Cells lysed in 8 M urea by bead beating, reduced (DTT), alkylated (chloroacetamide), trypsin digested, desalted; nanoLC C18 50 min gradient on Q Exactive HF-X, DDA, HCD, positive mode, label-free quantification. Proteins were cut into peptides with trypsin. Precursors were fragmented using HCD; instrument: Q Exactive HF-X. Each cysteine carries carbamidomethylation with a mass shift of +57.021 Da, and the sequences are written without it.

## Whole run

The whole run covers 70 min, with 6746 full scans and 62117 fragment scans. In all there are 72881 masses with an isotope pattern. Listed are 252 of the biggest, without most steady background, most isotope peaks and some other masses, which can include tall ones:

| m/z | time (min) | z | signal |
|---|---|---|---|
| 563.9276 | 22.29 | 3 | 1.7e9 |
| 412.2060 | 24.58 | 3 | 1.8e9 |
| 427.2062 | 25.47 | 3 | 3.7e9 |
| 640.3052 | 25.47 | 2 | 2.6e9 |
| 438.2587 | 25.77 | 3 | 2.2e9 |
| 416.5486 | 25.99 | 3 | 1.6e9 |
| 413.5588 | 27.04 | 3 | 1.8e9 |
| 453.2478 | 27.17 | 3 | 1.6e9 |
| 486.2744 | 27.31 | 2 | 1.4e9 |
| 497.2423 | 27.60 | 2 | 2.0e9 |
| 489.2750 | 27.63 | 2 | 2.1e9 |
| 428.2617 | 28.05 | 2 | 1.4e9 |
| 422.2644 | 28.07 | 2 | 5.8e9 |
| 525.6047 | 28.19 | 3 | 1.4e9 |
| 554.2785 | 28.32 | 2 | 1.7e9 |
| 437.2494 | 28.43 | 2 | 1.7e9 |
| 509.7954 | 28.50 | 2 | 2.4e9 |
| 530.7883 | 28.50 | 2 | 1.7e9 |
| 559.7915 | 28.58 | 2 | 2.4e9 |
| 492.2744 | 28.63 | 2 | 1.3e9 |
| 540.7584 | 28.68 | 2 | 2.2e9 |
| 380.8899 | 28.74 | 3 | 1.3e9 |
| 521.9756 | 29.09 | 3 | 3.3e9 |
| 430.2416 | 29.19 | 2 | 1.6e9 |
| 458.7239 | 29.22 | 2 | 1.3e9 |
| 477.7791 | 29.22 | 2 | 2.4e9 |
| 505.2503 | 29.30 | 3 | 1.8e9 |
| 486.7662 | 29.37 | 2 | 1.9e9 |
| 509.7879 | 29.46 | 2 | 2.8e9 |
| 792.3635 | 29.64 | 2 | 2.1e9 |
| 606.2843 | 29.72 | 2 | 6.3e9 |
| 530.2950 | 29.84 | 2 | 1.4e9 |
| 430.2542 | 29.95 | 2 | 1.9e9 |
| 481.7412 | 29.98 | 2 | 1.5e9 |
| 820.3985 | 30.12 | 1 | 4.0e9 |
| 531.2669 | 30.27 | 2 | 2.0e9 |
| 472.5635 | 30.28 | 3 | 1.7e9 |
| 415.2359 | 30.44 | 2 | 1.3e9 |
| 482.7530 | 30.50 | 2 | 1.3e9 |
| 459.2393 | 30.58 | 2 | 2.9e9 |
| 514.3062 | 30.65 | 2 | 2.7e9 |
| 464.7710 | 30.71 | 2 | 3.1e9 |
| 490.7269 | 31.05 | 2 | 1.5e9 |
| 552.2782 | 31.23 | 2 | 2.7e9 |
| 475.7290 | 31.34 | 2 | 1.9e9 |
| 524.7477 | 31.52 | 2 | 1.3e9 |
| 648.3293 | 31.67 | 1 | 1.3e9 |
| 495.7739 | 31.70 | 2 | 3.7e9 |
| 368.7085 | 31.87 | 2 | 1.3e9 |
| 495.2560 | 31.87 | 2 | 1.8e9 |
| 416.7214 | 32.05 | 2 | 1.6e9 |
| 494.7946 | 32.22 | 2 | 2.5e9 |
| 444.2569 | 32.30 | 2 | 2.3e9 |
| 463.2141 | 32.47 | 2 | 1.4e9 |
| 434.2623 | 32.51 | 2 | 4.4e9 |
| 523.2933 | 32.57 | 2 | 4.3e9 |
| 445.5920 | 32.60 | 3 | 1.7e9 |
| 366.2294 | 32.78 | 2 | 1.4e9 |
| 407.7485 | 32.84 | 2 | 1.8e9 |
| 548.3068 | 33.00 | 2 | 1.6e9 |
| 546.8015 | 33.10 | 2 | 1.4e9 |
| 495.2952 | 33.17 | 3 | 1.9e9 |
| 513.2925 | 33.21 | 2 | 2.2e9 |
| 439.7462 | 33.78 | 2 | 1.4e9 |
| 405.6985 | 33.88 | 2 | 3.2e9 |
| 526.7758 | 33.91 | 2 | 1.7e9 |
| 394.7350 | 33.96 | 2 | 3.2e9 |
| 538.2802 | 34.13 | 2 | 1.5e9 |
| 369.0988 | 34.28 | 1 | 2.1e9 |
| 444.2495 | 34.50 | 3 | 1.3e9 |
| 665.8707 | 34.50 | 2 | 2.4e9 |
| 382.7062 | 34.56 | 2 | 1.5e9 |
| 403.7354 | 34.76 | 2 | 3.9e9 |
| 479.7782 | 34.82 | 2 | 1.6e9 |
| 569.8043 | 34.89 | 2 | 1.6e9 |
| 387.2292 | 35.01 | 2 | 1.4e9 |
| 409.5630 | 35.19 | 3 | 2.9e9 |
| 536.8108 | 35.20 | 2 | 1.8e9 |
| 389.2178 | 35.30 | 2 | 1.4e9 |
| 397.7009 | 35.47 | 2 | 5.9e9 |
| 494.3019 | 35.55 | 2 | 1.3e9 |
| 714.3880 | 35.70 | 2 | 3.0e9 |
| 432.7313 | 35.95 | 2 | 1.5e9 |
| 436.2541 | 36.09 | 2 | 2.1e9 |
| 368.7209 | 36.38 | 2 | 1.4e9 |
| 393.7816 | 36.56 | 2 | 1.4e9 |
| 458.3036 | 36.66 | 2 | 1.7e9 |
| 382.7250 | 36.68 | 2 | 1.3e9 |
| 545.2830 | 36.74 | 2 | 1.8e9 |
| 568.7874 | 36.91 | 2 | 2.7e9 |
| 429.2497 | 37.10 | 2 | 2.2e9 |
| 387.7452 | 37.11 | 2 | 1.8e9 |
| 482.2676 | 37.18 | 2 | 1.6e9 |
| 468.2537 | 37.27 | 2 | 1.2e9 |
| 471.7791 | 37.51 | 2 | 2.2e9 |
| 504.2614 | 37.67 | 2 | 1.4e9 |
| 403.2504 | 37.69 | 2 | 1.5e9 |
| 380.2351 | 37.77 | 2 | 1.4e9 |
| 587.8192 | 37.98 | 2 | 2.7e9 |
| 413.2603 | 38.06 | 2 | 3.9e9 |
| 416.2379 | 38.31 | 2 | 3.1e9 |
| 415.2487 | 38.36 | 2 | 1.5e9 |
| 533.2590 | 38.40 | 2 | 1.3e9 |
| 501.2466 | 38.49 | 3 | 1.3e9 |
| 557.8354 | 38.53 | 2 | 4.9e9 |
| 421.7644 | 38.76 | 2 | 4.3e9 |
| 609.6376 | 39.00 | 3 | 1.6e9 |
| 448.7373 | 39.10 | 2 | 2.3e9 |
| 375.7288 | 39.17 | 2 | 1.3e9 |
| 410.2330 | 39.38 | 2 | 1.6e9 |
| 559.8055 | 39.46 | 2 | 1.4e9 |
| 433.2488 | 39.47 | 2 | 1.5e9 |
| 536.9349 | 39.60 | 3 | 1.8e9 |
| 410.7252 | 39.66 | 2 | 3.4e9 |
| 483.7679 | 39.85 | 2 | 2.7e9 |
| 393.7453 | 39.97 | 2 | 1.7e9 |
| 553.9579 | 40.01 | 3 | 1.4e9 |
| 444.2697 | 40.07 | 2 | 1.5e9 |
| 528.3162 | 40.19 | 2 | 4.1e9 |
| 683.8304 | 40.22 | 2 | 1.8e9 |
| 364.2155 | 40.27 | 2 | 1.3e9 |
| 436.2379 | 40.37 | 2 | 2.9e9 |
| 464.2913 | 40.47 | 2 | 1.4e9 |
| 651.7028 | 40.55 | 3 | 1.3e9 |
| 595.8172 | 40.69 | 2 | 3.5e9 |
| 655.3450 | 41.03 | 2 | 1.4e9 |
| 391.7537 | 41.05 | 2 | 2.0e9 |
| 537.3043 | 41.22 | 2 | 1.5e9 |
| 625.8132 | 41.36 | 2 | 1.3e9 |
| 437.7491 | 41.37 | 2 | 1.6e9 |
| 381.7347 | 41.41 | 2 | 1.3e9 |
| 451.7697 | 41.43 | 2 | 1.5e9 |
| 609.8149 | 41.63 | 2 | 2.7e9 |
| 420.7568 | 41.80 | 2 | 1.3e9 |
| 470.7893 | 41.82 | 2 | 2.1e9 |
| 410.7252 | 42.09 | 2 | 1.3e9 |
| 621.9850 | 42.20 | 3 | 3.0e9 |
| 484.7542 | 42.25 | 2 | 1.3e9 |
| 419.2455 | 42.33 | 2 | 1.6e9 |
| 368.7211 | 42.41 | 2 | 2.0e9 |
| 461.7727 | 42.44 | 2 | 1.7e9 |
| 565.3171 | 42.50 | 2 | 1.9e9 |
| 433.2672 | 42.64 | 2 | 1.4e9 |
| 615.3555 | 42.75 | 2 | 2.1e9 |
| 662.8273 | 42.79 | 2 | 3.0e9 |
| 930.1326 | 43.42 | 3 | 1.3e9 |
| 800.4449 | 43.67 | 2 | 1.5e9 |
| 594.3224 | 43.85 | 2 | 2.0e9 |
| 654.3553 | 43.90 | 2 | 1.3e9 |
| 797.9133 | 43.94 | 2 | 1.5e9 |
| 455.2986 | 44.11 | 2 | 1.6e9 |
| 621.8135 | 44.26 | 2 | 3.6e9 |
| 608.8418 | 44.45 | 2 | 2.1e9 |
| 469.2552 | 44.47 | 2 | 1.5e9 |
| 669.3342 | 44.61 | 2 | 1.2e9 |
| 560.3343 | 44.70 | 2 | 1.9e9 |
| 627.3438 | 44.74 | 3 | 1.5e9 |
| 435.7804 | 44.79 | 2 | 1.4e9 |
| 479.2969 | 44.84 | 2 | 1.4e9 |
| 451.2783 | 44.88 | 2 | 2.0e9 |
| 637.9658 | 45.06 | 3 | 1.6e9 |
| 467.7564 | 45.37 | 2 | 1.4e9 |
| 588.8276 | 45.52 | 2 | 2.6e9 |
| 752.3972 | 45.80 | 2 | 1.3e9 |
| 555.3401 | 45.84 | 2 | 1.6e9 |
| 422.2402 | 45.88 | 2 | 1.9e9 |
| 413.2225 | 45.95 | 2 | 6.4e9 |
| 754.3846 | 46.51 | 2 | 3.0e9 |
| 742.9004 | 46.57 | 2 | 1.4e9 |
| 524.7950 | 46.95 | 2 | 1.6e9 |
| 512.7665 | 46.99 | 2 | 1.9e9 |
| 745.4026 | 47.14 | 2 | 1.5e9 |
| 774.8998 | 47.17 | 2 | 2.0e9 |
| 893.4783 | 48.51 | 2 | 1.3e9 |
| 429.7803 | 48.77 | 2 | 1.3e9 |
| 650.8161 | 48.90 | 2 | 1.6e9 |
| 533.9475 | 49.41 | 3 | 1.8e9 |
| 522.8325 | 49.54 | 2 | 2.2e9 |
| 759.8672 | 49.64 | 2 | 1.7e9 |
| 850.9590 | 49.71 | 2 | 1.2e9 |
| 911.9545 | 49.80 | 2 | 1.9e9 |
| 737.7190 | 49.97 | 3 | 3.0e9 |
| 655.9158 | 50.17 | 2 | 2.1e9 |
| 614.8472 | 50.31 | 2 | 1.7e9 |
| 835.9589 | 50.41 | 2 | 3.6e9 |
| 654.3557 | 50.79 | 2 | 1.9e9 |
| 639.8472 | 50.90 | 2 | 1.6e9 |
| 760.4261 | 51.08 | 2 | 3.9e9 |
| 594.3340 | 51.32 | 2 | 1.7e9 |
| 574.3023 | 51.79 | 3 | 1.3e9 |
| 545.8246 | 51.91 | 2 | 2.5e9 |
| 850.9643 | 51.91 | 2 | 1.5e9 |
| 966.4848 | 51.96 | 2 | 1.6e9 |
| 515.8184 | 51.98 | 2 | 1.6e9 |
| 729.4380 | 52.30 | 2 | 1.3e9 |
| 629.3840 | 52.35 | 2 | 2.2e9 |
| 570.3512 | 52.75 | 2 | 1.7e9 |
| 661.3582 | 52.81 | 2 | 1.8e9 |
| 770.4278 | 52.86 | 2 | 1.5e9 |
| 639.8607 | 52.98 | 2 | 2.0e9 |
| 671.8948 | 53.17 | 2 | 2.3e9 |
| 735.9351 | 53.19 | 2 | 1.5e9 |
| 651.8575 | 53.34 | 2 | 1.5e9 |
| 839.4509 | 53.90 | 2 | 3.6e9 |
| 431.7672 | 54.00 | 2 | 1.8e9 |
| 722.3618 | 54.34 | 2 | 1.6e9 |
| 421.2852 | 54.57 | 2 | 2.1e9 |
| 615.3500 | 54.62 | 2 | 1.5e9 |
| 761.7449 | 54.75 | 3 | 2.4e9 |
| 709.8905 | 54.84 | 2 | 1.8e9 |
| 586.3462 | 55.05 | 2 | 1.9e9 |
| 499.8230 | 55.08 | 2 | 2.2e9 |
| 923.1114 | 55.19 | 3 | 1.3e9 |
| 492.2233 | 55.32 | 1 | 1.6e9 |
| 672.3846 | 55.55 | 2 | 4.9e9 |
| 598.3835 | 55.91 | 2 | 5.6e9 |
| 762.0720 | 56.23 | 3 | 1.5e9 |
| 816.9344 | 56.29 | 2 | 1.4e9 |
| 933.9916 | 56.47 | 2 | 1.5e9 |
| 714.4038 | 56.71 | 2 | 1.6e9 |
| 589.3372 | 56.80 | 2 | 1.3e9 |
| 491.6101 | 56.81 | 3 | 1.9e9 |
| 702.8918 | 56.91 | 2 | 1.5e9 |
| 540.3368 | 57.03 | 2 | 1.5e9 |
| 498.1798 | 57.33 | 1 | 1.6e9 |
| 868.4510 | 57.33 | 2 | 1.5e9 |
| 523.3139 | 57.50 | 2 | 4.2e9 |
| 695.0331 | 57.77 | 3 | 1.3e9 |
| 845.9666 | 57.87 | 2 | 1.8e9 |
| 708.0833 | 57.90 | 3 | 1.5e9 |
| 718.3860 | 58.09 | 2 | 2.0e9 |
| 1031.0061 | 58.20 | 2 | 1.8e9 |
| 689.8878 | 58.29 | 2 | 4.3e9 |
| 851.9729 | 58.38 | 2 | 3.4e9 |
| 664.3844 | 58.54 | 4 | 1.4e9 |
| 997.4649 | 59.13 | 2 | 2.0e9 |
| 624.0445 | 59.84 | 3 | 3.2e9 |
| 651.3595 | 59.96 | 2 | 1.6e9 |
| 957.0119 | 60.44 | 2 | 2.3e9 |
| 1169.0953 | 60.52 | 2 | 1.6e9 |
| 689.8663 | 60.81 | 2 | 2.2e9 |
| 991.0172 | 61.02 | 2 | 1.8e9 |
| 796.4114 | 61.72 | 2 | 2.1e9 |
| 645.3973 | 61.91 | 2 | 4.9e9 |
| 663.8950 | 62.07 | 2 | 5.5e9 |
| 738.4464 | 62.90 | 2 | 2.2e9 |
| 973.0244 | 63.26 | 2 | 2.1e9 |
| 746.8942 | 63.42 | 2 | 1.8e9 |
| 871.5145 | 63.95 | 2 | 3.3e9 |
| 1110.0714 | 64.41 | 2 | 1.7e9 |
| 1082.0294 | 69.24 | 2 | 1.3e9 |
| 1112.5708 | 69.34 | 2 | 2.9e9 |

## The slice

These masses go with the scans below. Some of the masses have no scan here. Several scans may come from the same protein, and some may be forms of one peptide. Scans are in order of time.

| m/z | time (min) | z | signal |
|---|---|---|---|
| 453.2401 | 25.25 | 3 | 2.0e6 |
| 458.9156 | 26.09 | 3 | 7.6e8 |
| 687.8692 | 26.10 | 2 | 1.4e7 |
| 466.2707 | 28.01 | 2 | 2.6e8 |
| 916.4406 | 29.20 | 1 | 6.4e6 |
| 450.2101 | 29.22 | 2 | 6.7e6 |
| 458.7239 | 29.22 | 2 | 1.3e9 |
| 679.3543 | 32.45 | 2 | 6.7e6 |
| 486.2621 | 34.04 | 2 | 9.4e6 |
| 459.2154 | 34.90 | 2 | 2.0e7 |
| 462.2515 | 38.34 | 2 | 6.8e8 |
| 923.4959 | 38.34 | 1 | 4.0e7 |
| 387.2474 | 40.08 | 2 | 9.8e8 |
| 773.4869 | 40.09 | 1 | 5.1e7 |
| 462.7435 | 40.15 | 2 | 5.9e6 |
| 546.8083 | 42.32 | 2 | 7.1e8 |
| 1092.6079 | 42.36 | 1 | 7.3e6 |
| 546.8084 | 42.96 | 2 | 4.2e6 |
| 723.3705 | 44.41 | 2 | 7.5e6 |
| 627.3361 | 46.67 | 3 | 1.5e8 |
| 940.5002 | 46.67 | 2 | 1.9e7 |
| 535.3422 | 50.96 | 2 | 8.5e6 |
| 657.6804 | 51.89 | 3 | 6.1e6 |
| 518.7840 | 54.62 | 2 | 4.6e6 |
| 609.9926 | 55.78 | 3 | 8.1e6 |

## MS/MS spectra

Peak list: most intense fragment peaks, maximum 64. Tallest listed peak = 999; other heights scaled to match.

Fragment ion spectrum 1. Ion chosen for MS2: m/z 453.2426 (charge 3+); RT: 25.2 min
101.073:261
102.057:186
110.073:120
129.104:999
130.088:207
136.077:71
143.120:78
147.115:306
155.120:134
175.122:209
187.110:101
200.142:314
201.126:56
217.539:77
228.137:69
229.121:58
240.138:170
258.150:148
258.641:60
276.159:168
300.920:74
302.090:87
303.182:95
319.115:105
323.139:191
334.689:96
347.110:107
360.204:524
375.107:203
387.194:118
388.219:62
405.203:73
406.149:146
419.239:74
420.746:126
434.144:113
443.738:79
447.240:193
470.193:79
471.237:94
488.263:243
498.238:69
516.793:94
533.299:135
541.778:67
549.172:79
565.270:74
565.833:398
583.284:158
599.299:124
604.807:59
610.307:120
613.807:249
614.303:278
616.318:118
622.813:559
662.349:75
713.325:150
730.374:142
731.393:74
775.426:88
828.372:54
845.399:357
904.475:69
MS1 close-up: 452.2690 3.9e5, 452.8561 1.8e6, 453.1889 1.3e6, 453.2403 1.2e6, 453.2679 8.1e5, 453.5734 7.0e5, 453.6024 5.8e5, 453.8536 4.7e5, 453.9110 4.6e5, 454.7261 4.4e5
First choice: LN[Ammonia-loss]DKELEKEEK - 0.30
Peaks accounted for: 102.057: imm E, 129.104: y1-H2O, 130.088: y1-NH3, 147.115: y1, 258.150: y2-H2O, 258.641: y4-NH3++, 276.159: y2, 387.194: y3-H2O, 388.219: y6++, 405.203: y3, 443.738: y7-H2O++, 447.240: precursor-H2O+++, 470.193: internal N[Ammonia-loss]DKE, 516.793: y8++, 533.299: y4, 541.778: b9++, 565.270: b5-H2O, 583.284: b5, 613.807: y10-H2O++, 614.303: y10-NH3++, 622.813: y10++, 662.349: y5, 775.426: y6, 904.475: y7

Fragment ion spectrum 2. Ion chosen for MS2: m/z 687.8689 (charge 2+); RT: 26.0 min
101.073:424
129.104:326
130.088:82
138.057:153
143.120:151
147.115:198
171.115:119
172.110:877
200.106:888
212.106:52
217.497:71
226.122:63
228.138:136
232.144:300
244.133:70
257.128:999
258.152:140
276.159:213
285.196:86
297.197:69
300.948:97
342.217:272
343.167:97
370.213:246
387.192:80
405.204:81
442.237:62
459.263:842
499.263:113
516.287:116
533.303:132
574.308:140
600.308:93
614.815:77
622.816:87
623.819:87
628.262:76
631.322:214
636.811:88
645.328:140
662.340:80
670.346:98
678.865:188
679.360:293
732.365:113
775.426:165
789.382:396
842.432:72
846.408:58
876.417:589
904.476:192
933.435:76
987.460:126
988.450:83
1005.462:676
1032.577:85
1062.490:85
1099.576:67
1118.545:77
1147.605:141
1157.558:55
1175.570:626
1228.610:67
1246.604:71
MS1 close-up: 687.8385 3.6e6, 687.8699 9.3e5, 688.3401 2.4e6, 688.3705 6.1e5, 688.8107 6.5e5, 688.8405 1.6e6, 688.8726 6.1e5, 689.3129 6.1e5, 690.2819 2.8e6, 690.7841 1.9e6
First choice: LNDKELEKEEK - 0.99
Peaks accounted for: 129.104: y1-H2O, 130.088: y1-NH3, 147.115: y1, 228.138: b2, 258.152: y2-H2O, 276.159: y2, 343.167: b3, 387.192: y3-H2O, 405.204: y3, 533.303: y4, 574.308: y9++, 600.308: b5, 614.815: b10++, 622.816: y10-NH3++, 631.322: y10++, 645.328: y5-NH3, 662.340: y5, 678.865: precursor-H2O++, 679.360: precursor-NH3++, 775.426: y6, 842.432: b7, 904.476: y7, 1032.577: y8, 1099.576: b9, 1147.605: y9, 1228.610: b10

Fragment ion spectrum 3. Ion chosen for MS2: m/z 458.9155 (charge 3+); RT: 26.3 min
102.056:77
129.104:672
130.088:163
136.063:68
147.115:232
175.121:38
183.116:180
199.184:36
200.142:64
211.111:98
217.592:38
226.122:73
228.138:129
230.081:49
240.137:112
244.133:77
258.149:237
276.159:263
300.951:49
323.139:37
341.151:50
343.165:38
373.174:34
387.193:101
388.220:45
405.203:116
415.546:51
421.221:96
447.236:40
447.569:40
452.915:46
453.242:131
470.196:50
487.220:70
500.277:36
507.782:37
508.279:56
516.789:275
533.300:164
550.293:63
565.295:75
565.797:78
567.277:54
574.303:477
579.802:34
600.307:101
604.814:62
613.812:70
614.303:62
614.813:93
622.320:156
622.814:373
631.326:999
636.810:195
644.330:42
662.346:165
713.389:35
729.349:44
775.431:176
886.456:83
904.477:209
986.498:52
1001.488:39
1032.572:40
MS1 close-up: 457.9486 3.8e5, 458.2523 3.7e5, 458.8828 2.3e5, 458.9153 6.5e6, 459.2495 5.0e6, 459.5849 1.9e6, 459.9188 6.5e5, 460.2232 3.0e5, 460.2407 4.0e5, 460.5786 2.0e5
The same neutral mass as scan 2, in a different charge state and at about the same time. Shared peaks include that scan's y3, y4, y5, y6, y7, y8, y9++ and y10++.
First choice: LNDKELEKEEK - 0.99
Peaks accounted for: 102.056: imm E, 129.104: y1-H2O, 130.088: y1-NH3, 147.115: y1, 200.142: a2, 211.111: b2-NH3, 228.138: b2, 230.081: internal ND, 244.133: internal DK, 258.149: y2-H2O, 276.159: y2, 343.165: b3, 373.174: internal DKE, 387.193: y3-H2O, 388.220: y6++, 405.203: y3, 421.221: y10+++, 452.915: precursor-H2O+++, 453.242: precursor-NH3+++, 487.220: internal NDKE, 500.277: internal KELE, 507.782: y8-H2O++, 508.279: y8-NH3++, 516.789: y8++, 533.300: y4, 550.293: b9++, 565.295: y9-H2O++, 565.797: y9-H2O++ iso1, 574.303: y9++, 600.307: b5, 614.813: b10++, 622.320: y10-H2O++, 622.814: y10-NH3++, 631.326: y10++, 644.330: y5-H2O, 662.346: y5, 713.389: b6, 775.431: y6, 904.477: y7, 1032.572: y8

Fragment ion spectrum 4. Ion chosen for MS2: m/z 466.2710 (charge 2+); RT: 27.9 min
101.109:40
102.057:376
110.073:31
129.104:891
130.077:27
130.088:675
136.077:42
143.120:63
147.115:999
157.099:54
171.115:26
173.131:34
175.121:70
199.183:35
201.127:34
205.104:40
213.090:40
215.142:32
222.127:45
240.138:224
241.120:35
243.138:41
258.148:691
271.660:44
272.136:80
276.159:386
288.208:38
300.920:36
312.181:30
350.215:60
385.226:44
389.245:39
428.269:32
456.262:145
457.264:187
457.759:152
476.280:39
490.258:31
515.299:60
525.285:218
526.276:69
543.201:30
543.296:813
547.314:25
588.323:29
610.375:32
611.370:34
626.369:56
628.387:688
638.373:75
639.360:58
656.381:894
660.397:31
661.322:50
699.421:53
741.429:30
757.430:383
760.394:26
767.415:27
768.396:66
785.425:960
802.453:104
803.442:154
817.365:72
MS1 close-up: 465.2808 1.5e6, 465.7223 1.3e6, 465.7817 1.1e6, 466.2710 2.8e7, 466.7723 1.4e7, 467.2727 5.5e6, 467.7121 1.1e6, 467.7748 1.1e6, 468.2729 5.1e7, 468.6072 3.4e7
First choice: RDIASIEK - 0.99
Peaks accounted for: 101.109: imm K, 102.057: imm E, 129.104: y1-H2O, 130.088: y1-NH3, 147.115: y1, 173.131: internal SI-CO, 201.127: internal SI, 215.142: internal IE-CO, 243.138: internal IE, 258.148: y2-H2O, 272.136: b2, 276.159: y2, 385.226: b3, 389.245: y3, 428.269: a4, 456.262: b4, 457.264: precursor-H2O++, 457.759: precursor-NH3++, 476.280: y4, 515.299: a5, 525.285: b5-H2O, 543.296: b5, 547.314: y5, 628.387: a6, 638.373: b6-H2O, 639.360: b6-NH3, 656.381: b6, 660.397: y6, 757.430: a7, 767.415: b7-H2O, 768.396: b7-NH3, 785.425: b7

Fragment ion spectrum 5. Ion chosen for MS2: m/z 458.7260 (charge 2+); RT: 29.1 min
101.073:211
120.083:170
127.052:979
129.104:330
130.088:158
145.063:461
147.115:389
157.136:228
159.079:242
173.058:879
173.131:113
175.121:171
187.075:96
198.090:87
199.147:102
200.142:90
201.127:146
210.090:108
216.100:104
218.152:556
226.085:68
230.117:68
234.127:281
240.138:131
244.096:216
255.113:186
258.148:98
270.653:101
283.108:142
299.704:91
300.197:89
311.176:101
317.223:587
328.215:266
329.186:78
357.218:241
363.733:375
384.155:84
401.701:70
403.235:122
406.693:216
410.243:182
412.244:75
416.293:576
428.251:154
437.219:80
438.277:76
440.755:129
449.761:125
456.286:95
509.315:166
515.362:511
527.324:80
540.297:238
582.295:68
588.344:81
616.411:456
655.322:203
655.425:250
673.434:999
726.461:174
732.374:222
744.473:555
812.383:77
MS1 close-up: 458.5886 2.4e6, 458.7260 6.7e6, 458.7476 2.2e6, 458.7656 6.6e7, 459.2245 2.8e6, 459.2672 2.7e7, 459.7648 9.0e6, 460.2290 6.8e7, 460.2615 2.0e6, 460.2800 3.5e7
First choice: NFDHLDR - 0.90
Peaks accounted for: 120.083: imm F, 175.121: y1, 234.127: a2, 270.653: y4++, 401.701: y6++, 403.235: y3, 540.297: y4, 655.322: y5

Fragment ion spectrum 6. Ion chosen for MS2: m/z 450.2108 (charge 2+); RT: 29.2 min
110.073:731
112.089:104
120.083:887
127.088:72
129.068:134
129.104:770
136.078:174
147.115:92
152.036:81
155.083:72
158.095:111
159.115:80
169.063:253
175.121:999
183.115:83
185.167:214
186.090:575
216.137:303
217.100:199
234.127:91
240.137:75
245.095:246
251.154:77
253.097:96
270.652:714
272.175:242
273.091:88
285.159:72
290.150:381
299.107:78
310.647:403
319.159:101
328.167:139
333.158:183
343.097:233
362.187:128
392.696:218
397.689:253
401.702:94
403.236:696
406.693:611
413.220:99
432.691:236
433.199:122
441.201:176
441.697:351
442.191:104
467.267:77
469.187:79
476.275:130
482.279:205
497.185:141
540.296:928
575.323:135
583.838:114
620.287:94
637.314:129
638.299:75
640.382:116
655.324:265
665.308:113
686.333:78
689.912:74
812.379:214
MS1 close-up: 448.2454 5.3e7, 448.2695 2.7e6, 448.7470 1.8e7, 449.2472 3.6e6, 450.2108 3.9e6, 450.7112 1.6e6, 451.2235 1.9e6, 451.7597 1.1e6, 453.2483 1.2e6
Compared with scan 5, this peptide measures about 17.03 Da lighter. The peaks in common include that scan's y1, y3, y4, y4++, y5 and y6++.
First choice: N[Ammonia-loss]FDHLDR - 0.90
Peaks accounted for: 110.073: imm H, 112.089: imm R-NH3, 120.083: imm F, 158.095: y1-NH3, 175.121: y1, 217.100: a2, 245.095: b2, 251.154: internal HL, 253.097: internal DH, 270.652: y4++, 290.150: y2, 319.159: y5-H2O++, 328.167: y5++, 343.097: b3-NH3, 392.696: y6-H2O++, 401.702: y6++, 403.236: y3, 441.201: precursor-H2O++, 441.697: precursor-NH3++, 469.187: a4, 497.185: b4, 540.296: y4, 637.314: y5-H2O, 638.299: y5-NH3, 655.324: y5

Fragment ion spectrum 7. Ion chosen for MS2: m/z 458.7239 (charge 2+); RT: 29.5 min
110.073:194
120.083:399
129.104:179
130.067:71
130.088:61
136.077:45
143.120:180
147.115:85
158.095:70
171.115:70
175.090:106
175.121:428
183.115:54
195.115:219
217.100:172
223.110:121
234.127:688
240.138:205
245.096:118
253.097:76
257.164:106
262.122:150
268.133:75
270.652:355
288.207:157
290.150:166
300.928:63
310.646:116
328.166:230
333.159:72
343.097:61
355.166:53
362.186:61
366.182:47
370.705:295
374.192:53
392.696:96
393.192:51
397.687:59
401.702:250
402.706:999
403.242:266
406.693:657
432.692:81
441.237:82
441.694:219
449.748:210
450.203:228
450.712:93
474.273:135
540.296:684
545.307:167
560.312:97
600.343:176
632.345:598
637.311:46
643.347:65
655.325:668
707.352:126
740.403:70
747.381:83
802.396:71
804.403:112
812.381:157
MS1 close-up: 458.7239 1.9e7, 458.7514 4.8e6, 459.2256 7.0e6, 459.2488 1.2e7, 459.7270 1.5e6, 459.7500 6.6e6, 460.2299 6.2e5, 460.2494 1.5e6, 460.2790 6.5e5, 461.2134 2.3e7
The same precursor as scan 5 and at about the same time. The peaks in common include scan 5's y1, y4, y4++, y5 and y6++.
First choice: NFDHLDR - 0.99
Peaks accounted for: 110.073: imm H, 120.083: imm F, 158.095: y1-NH3, 175.121: y1, 234.127: a2, 245.096: b2-NH3, 262.122: b2, 270.652: y4++, 290.150: y2, 328.166: y5++, 366.182: internal DHL, 392.696: y6-H2O++, 393.192: y6-NH3++, 401.702: y6++, 540.296: y4, 637.311: y5-H2O, 655.325: y5, 802.396: y6

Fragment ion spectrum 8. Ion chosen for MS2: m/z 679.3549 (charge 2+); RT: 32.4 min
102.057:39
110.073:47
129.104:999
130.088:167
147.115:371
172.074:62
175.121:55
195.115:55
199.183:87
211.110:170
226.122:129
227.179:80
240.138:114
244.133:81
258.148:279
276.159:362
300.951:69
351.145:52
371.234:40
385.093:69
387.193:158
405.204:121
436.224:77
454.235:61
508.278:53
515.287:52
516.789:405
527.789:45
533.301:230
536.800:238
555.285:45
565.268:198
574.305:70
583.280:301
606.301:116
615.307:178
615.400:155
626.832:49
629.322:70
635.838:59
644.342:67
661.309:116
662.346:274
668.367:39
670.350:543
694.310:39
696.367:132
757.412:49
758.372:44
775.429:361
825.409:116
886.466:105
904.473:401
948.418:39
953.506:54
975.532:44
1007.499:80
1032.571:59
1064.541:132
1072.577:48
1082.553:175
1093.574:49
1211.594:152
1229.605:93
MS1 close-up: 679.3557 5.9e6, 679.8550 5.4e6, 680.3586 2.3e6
Against scan 2, this peptide measures about 17.03 Da lighter. Recurring here: scan 2's y2, y3, y4, y5, y6, y7, y8 and y9++. Moved by the same mass: scan 2's b2 to 211.110, b5 to 583.280, b7 to 825.409, b9 to 1082.553, b10 to 1211.594.
First choice: LN[Ammonia-loss]DKELEKEEK - 0.75
Peaks accounted for: 102.057: imm E, 129.104: y1-H2O, 130.088: y1-NH3, 147.115: y1, 211.110: b2, 244.133: internal DK, 258.148: y2-H2O, 276.159: y2, 371.234: internal KEL, 387.193: y3-H2O, 405.204: y3, 436.224: b4-H2O, 454.235: b4, 508.278: y8-NH3++, 515.287: y4-H2O, 516.789: y8++, 533.301: y4, 555.285: a5, 565.268: b5-H2O, 574.305: y9++, 583.280: b5, 606.301: b10++, 662.346: y5, 668.367: a6, 670.350: precursor-H2O++, 696.367: b6, 757.412: y6-H2O, 775.429: y6, 825.409: b7, 886.466: y7-H2O, 904.473: y7, 953.506: b8, 1032.571: y8, 1064.541: b9-H2O, 1082.553: b9, 1211.594: b10

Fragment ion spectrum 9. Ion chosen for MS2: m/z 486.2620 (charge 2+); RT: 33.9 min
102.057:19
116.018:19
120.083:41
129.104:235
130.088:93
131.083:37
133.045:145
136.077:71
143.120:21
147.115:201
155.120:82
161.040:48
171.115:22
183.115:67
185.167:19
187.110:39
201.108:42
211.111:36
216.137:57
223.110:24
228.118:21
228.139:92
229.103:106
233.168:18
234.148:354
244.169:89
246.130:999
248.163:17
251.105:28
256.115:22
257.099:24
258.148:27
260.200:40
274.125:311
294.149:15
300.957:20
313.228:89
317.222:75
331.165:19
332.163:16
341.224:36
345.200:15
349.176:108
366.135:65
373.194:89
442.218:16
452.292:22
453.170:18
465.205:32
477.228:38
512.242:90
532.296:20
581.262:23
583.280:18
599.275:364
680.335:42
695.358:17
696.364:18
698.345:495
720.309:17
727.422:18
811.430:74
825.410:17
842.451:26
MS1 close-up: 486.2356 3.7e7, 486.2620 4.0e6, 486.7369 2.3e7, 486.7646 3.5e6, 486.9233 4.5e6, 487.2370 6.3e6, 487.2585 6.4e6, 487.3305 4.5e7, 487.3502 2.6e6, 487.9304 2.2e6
First choice: LN[Ammonia-loss]DKELEK - 0.25
Peaks accounted for: 102.057: imm E, 129.104: y1-H2O, 130.088: y1-NH3, 147.115: y1, 183.115: a2, 211.111: b2, 258.148: y2-H2O, 583.280: b5, 696.364: b6, 825.410: b7

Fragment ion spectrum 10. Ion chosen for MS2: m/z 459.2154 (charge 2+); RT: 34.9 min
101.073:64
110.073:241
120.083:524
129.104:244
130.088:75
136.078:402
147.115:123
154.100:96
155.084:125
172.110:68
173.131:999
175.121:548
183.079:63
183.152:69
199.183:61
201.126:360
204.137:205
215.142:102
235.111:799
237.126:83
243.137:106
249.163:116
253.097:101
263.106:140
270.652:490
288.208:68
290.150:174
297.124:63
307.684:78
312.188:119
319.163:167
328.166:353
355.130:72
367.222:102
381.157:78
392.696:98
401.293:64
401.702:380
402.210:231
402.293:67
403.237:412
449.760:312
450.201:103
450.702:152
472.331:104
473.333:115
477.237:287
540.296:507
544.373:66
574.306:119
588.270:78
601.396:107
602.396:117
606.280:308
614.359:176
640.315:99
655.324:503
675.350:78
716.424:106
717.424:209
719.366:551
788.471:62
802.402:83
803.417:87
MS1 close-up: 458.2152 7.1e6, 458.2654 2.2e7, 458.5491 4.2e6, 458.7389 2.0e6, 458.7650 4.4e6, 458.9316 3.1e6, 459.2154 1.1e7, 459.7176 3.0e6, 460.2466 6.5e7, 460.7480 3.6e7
Against scan 5, the neutral mass is about 0.98 Da heavier. Shared peaks include scan 5's y1, y3, y4, y4++, y5 and y6++.
First choice: N[Deamidated]FDHLDR - 0.99
Peaks accounted for: 110.073: imm H, 120.083: imm F, 175.121: y1, 235.111: a2, 253.097: internal DH, 263.106: b2, 270.652: y4++, 290.150: y2, 319.163: y5-H2O++, 328.166: y5++, 392.696: y6-H2O++, 401.702: y6++, 403.237: y3, 450.702: precursor-NH3++, 540.296: y4, 655.324: y5, 802.402: y6

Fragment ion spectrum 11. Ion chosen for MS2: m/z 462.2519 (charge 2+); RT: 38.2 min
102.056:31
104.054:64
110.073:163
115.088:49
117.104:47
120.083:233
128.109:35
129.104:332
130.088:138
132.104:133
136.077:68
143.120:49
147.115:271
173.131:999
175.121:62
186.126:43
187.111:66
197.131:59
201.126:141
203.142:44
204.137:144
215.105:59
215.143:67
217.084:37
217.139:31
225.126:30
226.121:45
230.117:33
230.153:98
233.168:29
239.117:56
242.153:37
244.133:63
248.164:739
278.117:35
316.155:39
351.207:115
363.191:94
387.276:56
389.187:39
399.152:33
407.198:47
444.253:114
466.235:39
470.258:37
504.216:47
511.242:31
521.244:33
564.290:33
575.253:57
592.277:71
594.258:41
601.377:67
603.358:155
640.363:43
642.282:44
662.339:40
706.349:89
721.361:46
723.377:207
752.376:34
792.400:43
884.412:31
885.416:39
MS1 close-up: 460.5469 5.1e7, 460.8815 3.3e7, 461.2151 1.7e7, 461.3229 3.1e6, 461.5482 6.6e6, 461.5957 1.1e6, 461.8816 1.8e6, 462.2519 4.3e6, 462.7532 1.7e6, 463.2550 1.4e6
First choice: SIDKYNAL - 0.99
Peaks accounted for: 132.104: y1, 136.077: imm Y, 173.131: a2, 201.126: b2, 203.142: y2, 316.155: b3, 407.198: internal DKY, 444.253: b4, 521.244: internal DKYN, 706.349: y6-NH3, 721.361: b6, 723.377: y6, 792.400: b7

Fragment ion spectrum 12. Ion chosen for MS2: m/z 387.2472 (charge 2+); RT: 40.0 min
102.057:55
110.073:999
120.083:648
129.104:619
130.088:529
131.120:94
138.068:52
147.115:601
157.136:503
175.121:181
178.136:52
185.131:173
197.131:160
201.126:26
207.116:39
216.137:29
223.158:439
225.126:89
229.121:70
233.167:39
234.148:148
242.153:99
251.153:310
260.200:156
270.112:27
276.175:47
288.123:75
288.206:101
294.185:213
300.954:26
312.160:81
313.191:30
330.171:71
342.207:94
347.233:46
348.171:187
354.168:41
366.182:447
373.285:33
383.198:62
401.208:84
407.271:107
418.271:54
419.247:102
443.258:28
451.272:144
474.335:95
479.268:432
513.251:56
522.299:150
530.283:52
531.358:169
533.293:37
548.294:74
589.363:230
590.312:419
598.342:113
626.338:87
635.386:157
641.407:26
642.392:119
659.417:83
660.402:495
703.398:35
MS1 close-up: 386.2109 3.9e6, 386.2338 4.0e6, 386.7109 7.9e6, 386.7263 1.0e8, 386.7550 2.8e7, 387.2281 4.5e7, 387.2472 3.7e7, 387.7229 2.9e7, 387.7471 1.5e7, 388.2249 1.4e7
First choice: IADTLLK - 0.98
Peaks accounted for: 129.104: y1-H2O, 130.088: y1-NH3, 147.115: y1, 157.136: a2, 185.131: b2, 260.200: y2, 270.112: internal ADT-H2O, 288.123: internal ADT, 312.160: internal DTL-H2O, 330.171: internal DTL, 373.285: y3, 383.198: b4-H2O, 401.208: b4, 443.258: internal DTLL, 474.335: y4, 589.363: y5, 642.392: y6-H2O, 660.402: y6

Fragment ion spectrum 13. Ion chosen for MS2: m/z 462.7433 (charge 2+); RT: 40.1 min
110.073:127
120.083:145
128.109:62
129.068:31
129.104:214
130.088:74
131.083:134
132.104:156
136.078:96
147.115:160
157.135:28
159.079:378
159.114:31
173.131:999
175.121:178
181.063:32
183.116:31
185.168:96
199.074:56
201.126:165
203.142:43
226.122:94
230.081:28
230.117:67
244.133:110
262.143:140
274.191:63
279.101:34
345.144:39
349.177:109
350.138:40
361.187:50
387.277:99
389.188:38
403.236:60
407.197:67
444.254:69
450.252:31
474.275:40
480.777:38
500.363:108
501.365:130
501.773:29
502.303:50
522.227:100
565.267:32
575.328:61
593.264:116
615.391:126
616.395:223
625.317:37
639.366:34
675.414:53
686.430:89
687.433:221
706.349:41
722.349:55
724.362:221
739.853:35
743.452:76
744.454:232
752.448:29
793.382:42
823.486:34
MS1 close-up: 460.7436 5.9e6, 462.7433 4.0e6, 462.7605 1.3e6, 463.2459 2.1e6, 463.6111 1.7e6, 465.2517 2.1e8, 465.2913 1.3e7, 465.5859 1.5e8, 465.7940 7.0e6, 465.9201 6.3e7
Against scan 11, this peptide measures about 0.98 Da heavier. Recurring here: scan 11's b2, b4, y1 and y2. Moved by the same mass: that scan's b6 to 722.349, b7 to 793.382, y6 to 724.362.
First choice: SIDKYN[Deamidated]AL - 0.95
Peaks accounted for: 132.104: y1, 136.078: imm Y, 173.131: a2, 183.116: b2-H2O, 201.126: b2, 203.142: y2, 350.138: internal YN[Deamidated]A, 407.197: internal DKY, 444.254: b4, 522.227: internal DKYN[Deamidated], 706.349: y6-H2O, 722.349: b6, 724.362: y6, 793.382: b7

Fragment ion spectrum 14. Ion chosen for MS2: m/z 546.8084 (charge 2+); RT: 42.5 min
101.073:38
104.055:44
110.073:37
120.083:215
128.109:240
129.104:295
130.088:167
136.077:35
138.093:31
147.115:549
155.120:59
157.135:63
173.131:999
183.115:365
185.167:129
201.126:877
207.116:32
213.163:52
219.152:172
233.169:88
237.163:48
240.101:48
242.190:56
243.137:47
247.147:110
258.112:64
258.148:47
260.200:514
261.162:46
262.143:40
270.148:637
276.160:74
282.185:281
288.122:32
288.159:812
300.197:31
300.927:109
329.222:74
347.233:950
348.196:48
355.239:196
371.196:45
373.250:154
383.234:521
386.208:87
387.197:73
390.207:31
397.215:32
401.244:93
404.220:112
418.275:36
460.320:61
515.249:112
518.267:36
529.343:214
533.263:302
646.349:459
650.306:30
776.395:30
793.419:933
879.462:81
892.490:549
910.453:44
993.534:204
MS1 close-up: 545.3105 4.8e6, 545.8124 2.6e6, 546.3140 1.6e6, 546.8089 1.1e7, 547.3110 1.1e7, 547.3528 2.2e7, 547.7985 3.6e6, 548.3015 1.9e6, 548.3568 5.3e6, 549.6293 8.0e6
First choice: VTVFIEQEK - 0.99
Peaks accounted for: 101.073: imm Q, 120.083: imm F, 129.104: y1-H2O, 130.088: y1-NH3, 147.115: y1, 173.131: a2, 183.115: b2-H2O, 201.126: b2, 219.152: internal VF-CO, 233.169: internal FI-CO, 240.101: internal EQ-H2O, 243.137: internal IE, 247.147: internal VF, 258.112: internal EQ, 258.148: y2-H2O, 261.162: internal FI, 276.160: y2, 282.185: b3-H2O, 300.197: b3, 348.196: internal TVF, 371.196: internal IEQ, 386.208: y3-H2O, 387.197: y3-NH3, 390.207: internal FIE, 397.215: y6++, 404.220: y3, 515.249: y4-H2O, 518.267: internal FIEQ, 533.263: y4, 646.349: y5, 776.395: y6-NH3, 793.419: y6, 892.490: y7, 993.534: y8

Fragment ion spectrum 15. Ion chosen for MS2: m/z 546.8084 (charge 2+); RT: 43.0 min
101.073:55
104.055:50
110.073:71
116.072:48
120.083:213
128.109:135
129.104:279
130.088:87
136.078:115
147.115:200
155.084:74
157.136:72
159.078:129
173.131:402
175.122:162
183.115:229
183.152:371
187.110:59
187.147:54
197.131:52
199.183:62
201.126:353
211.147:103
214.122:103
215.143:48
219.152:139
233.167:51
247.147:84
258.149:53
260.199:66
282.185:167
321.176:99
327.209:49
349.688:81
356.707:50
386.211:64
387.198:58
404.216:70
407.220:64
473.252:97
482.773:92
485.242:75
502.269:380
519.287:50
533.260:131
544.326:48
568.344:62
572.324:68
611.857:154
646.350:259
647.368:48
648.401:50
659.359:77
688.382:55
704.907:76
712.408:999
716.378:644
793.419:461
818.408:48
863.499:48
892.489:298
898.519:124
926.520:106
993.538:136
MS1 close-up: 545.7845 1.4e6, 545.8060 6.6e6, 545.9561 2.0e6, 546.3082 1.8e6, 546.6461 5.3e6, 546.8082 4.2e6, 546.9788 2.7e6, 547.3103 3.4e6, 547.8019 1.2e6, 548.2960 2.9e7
Same precursor as scan 14 and at about the same time. Shared peaks include that scan's b2, y1, y3, y4, y5, y6, y7 and y8.
First choice: VTVFIEQEK - 0.99
Peaks accounted for: 101.073: imm Q, 120.083: imm F, 129.104: y1-H2O, 130.088: y1-NH3, 147.115: y1, 173.131: a2, 183.115: b2-H2O, 201.126: b2, 258.149: y2-H2O, 282.185: b3-H2O, 386.211: y3-H2O, 404.216: y3, 533.260: y4, 646.350: y5, 793.419: y6, 892.489: y7, 993.538: y8
Likely interfering peptide: RTGASVSGPIPLPTER (3+), giving 175.122: y1, 473.252: b5, 502.269: y4, 572.324: b6, 659.359: b7, 712.408: y6, 716.378: b8, 926.520: b10

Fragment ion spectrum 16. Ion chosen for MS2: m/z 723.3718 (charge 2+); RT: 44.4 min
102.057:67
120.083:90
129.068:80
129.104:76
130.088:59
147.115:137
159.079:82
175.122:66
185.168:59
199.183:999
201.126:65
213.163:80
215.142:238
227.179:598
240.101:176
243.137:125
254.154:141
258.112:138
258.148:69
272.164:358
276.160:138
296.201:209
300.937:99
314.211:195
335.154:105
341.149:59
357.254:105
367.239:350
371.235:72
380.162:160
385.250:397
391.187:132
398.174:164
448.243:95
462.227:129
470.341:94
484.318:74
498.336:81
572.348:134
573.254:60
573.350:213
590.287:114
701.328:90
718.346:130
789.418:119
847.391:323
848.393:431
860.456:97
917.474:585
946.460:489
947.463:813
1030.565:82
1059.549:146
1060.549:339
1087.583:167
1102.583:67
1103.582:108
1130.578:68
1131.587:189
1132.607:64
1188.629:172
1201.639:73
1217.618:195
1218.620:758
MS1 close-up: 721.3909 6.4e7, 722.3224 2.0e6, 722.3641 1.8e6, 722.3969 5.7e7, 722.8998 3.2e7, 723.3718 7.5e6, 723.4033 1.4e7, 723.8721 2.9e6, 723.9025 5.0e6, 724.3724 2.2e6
First choice: EQTGLGANNLLCR - 0.99
Peaks accounted for: 102.057: a1, 175.122: y1, 240.101: b2-H2O, 258.112: b2, 335.154: y2, 341.149: b3-H2O, 398.174: b4-H2O, 448.243: y3, 789.418: y6, 860.456: y7, 917.474: y8, 1030.565: y9, 1087.583: y10, 1188.629: y11
Likely interfering peptide: LLSAIVEQQADEK (2+), giving 147.115: y1, 227.179: b2, 276.160: y2, 314.211: b3, 385.250: b4, 391.187: y3, 462.227: y4, 498.336: b5, 590.287: y5, 718.346: y6, 847.391: y7, 946.460: y8, 1059.549: y9, 1130.578: y10, 1217.618: y11

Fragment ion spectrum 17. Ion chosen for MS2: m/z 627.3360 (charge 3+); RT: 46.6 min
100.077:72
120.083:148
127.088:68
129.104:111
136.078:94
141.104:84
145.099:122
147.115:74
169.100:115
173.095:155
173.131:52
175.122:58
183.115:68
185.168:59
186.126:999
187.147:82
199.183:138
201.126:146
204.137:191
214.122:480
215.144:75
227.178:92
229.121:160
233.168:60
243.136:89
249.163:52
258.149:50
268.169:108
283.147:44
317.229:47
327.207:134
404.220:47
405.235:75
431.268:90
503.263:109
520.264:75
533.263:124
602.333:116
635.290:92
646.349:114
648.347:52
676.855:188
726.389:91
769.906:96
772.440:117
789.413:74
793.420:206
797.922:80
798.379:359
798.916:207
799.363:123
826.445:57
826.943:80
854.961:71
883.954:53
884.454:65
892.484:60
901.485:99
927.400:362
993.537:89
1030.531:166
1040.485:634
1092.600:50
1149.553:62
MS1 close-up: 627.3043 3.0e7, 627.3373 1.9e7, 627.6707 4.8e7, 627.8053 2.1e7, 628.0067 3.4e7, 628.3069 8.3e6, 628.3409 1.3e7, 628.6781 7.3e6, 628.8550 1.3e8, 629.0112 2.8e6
Compared with scan 14, this peptide measures about 787.38 Da heavier. Shared peaks include that scan's y1, y3, y4, y5, y6, y7 and y8.
First choice: LDSTENKVTVFIEQEK - 0.99
Peaks accounted for: 120.083: imm F, 129.104: y1-H2O, 147.115: y1, 201.126: a2, 229.121: b2, 258.149: y2-H2O, 404.220: y3, 533.263: y4, 646.349: y5, 793.420: y6, 826.445: y14++, 826.943: y14++ iso1, 883.954: y15++, 884.454: y15++ iso1, 892.484: y7, 993.537: y8, 1092.600: y9
Likely interfering peptide: NVLEYDDVMR (2+), giving 175.122: y1, 214.122: b2, 327.207: b3, 405.235: y3, 520.264: y4, 635.290: y5, 927.400: y7, 1040.485: y8

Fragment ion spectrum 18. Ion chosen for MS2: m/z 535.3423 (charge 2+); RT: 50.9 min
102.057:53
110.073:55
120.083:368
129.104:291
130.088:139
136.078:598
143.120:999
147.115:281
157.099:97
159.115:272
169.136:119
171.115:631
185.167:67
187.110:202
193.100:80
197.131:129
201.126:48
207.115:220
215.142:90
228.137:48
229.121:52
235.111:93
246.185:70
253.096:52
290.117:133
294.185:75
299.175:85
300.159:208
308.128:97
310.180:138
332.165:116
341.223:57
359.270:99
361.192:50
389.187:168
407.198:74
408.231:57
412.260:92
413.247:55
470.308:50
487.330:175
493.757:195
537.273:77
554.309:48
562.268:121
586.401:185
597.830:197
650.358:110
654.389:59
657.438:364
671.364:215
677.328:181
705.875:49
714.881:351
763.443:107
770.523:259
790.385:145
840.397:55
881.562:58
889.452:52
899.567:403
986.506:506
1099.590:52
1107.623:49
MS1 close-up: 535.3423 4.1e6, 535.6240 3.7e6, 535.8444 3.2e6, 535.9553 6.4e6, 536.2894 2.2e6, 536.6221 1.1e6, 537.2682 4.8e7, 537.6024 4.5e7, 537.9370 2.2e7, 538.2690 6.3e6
First choice: AVELAVQLVK - 0.99
Peaks accounted for: 102.057: imm E, 129.104: y1-H2O, 130.088: y1-NH3, 143.120: a2, 147.115: y1, 171.115: b2, 246.185: y2, 299.175: internal AVQ, 300.159: b3, 341.223: internal VQL, 359.270: y3, 412.260: internal LAVQ, 413.247: b4, 470.308: y4-NH3, 487.330: y4, 586.401: y5, 657.438: y6, 770.523: y7, 881.562: y8-H2O, 899.567: y8

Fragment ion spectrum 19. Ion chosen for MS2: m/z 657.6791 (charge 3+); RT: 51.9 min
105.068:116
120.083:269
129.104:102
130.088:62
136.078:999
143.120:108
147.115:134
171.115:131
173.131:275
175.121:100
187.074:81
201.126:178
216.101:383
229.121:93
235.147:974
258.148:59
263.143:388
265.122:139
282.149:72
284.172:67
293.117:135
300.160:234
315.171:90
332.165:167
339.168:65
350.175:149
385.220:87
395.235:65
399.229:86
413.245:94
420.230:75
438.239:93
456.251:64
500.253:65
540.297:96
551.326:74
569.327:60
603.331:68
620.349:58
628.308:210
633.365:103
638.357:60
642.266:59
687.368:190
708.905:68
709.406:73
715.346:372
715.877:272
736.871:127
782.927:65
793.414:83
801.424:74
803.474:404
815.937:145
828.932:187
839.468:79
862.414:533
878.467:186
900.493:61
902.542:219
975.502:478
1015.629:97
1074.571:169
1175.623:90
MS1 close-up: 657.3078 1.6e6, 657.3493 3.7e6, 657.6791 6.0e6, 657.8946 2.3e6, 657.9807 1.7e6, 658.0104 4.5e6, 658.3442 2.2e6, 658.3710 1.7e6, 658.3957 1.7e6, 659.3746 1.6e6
First choice: SQVALADIEKNFDHLDR - 0.90
Peaks accounted for: 120.083: imm F, 175.121: y1, 216.101: b2, 315.171: b3, 540.297: y4, 736.871: y12++, 793.414: y13++, 828.932: y14++, 878.467: y15++
Likely interfering peptide: EGILVGISSGAAIK (2+), giving 147.115: y1, 187.074: b2, 300.160: b3, 413.245: b4, 633.365: y7, 803.474: y9, 902.542: y10, 1015.629: y11

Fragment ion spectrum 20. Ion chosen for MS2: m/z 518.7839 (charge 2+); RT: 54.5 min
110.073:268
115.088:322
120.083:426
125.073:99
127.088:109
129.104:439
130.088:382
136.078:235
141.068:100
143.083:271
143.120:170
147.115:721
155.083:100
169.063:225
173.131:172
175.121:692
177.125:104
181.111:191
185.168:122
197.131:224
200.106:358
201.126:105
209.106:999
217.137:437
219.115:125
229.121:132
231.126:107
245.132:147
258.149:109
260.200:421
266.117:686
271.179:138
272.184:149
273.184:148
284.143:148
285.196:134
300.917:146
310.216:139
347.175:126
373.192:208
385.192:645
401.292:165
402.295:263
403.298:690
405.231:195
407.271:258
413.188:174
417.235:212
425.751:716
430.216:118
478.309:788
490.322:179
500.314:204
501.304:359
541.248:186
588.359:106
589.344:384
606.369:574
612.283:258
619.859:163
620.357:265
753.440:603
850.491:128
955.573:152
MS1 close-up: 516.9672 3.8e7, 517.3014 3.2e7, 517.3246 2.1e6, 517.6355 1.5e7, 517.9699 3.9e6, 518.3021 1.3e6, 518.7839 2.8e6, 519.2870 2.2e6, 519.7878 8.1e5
First choice: EGPFQAFLK - 0.99
Peaks accounted for: 120.083: imm F, 129.104: y1-H2O, 130.088: y1-NH3, 147.115: y1, 169.063: b2-H2O, 260.200: y2, 266.117: b3-H2O, 347.175: internal FQA, 373.192: internal PFQ, 407.271: y3, 413.188: b4-H2O, 417.235: y7-NH3++, 425.751: y7++, 430.216: internal GPFQ, 478.309: y4, 541.248: b5-H2O, 589.344: y5-NH3, 606.369: y5, 612.283: b6-H2O, 753.440: y6, 850.491: y7

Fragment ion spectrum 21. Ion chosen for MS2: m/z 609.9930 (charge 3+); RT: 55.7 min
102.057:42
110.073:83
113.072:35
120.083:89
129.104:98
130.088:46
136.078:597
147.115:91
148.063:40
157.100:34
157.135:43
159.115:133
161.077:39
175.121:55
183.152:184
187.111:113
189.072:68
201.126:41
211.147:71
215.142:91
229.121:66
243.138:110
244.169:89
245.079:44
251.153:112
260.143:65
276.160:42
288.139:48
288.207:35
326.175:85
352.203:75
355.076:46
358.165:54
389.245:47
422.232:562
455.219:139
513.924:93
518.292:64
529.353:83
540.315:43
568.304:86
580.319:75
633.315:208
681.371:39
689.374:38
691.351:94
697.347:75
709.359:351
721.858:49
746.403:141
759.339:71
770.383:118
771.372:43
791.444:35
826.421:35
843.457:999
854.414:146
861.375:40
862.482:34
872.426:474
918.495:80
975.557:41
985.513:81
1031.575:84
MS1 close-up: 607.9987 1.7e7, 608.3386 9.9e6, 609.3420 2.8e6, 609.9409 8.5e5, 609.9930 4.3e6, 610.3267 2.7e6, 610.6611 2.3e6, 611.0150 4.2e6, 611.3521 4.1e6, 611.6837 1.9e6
First choice: IHTLDEYLPIDELEK - 0.99
Peaks accounted for: 102.057: imm E, 110.073: imm H, 129.104: y1-H2O, 130.088: y1-NH3, 136.078: imm Y, 147.115: y1, 183.152: internal LP-CO, 201.126: internal LD-CO, 211.147: internal LP, 215.142: internal TL, 229.121: internal LD, 243.138: internal EL, 245.079: internal DE, 251.153: b2, 276.160: y2, 326.175: internal PID, 352.203: b3, 358.165: internal LDE, 389.245: y3, 422.232: y7++, 455.219: internal PIDE, 518.292: y4, 568.304: internal PIDEL, 580.319: b5, 633.315: y5, 691.351: b6-H2O, 697.347: internal PIDELE, 709.359: b6, 746.403: y6, 843.457: y7, 854.414: b7-H2O, 872.426: b7, 985.513: b8

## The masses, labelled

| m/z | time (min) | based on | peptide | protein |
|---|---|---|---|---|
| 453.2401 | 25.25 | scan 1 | LN[Ammonia-loss]DKELEKEEK (only a guess) | Uncharacterized protein (A0A7Z8G4F7), if the peptide is right |
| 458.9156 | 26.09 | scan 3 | LNDKELEKEEK | Uncharacterized protein (A0A7Z8G4F7) |
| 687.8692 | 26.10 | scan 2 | LNDKELEKEEK | Uncharacterized protein (A0A7Z8G4F7) |
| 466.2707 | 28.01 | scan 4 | RDIASIEK | Uncharacterized protein (A0A7Z8G4F7) |
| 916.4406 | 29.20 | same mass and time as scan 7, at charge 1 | NFDHLDR | Uncharacterized protein (A0A7Z8G4F7) |
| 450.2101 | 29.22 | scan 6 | N[Ammonia-loss]FDHLDR | Uncharacterized protein (A0A7Z8G4F7) |
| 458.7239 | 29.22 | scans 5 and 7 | NFDHLDR | Uncharacterized protein (A0A7Z8G4F7) |
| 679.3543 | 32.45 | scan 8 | LN[Ammonia-loss]DKELEKEEK (uncertain) | Uncharacterized protein (A0A7Z8G4F7), if the peptide is right |
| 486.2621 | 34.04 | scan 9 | LN[Ammonia-loss]DKELEK (only a guess) | Uncharacterized protein (A0A7Z8G4F7), if the peptide is right |
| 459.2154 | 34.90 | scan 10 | N[Deamidated]FDHLDR | Uncharacterized protein (A0A7Z8G4F7) |
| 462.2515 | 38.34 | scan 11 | SIDKYNAL | Uncharacterized protein (A0A7Z8G4F7) |
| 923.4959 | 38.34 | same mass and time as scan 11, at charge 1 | SIDKYNAL | Uncharacterized protein (A0A7Z8G4F7) |
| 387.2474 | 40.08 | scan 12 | IADTLLK | Uncharacterized protein (A0A7Z8G4F7) |
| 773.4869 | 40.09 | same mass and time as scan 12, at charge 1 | IADTLLK | Uncharacterized protein (A0A7Z8G4F7) |
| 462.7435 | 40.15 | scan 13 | SIDKYN[Deamidated]AL | Uncharacterized protein (A0A7Z8G4F7) |
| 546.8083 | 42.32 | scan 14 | VTVFIEQEK | Uncharacterized protein (A0A7Z8G4F7) |
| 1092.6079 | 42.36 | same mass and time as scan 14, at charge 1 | VTVFIEQEK | Uncharacterized protein (A0A7Z8G4F7) |
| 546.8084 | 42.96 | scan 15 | VTVFIEQEK | Uncharacterized protein (A0A7Z8G4F7) |
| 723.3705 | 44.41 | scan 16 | EQTGLGANNLLCR | M20/M25/M40 family metallo-hydrolase (A0AAW8RD56) |
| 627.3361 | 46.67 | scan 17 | LDSTENKVTVFIEQEK | Uncharacterized protein (A0A7Z8G4F7) |
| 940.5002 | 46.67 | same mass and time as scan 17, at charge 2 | LDSTENKVTVFIEQEK | Uncharacterized protein (A0A7Z8G4F7) |
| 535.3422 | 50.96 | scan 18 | AVELAVQLVK | M20/M25/M40 family metallo-hydrolase (A0AAW8RD56) |
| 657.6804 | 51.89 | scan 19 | SQVALADIEKNFDHLDR | Uncharacterized protein (A0A7Z8G4F7) |
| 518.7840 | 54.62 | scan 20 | EGPFQAFLK | M20/M25/M40 family metallo-hydrolase (A0AAW8RD56) |
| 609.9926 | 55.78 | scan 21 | IHTLDEYLPIDELEK | M20/M25/M40 family metallo-hydrolase (A0AAW8RD56) |

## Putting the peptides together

- Scans 2, 3, 4, 5, 6, 7, 10, 11, 12, 13, 14, 15, 17 and 19: 8 peptides of Uncharacterized protein (CKN69_11405, A0A7Z8G4F7). These scans cover residues 15-21, 29-44, 62-97 and 128-135 of its 135 residues. Scans 1, 8 and 9 may belong here too.
- Scans 16, 18, 20 and 21: 4 peptides of M20/M25/M40 family metallo-hydrolase (MX635_07135, A0AAW8RD56). These scans cover residues 23-31, 48-60 and 342-366 of its 369 residues.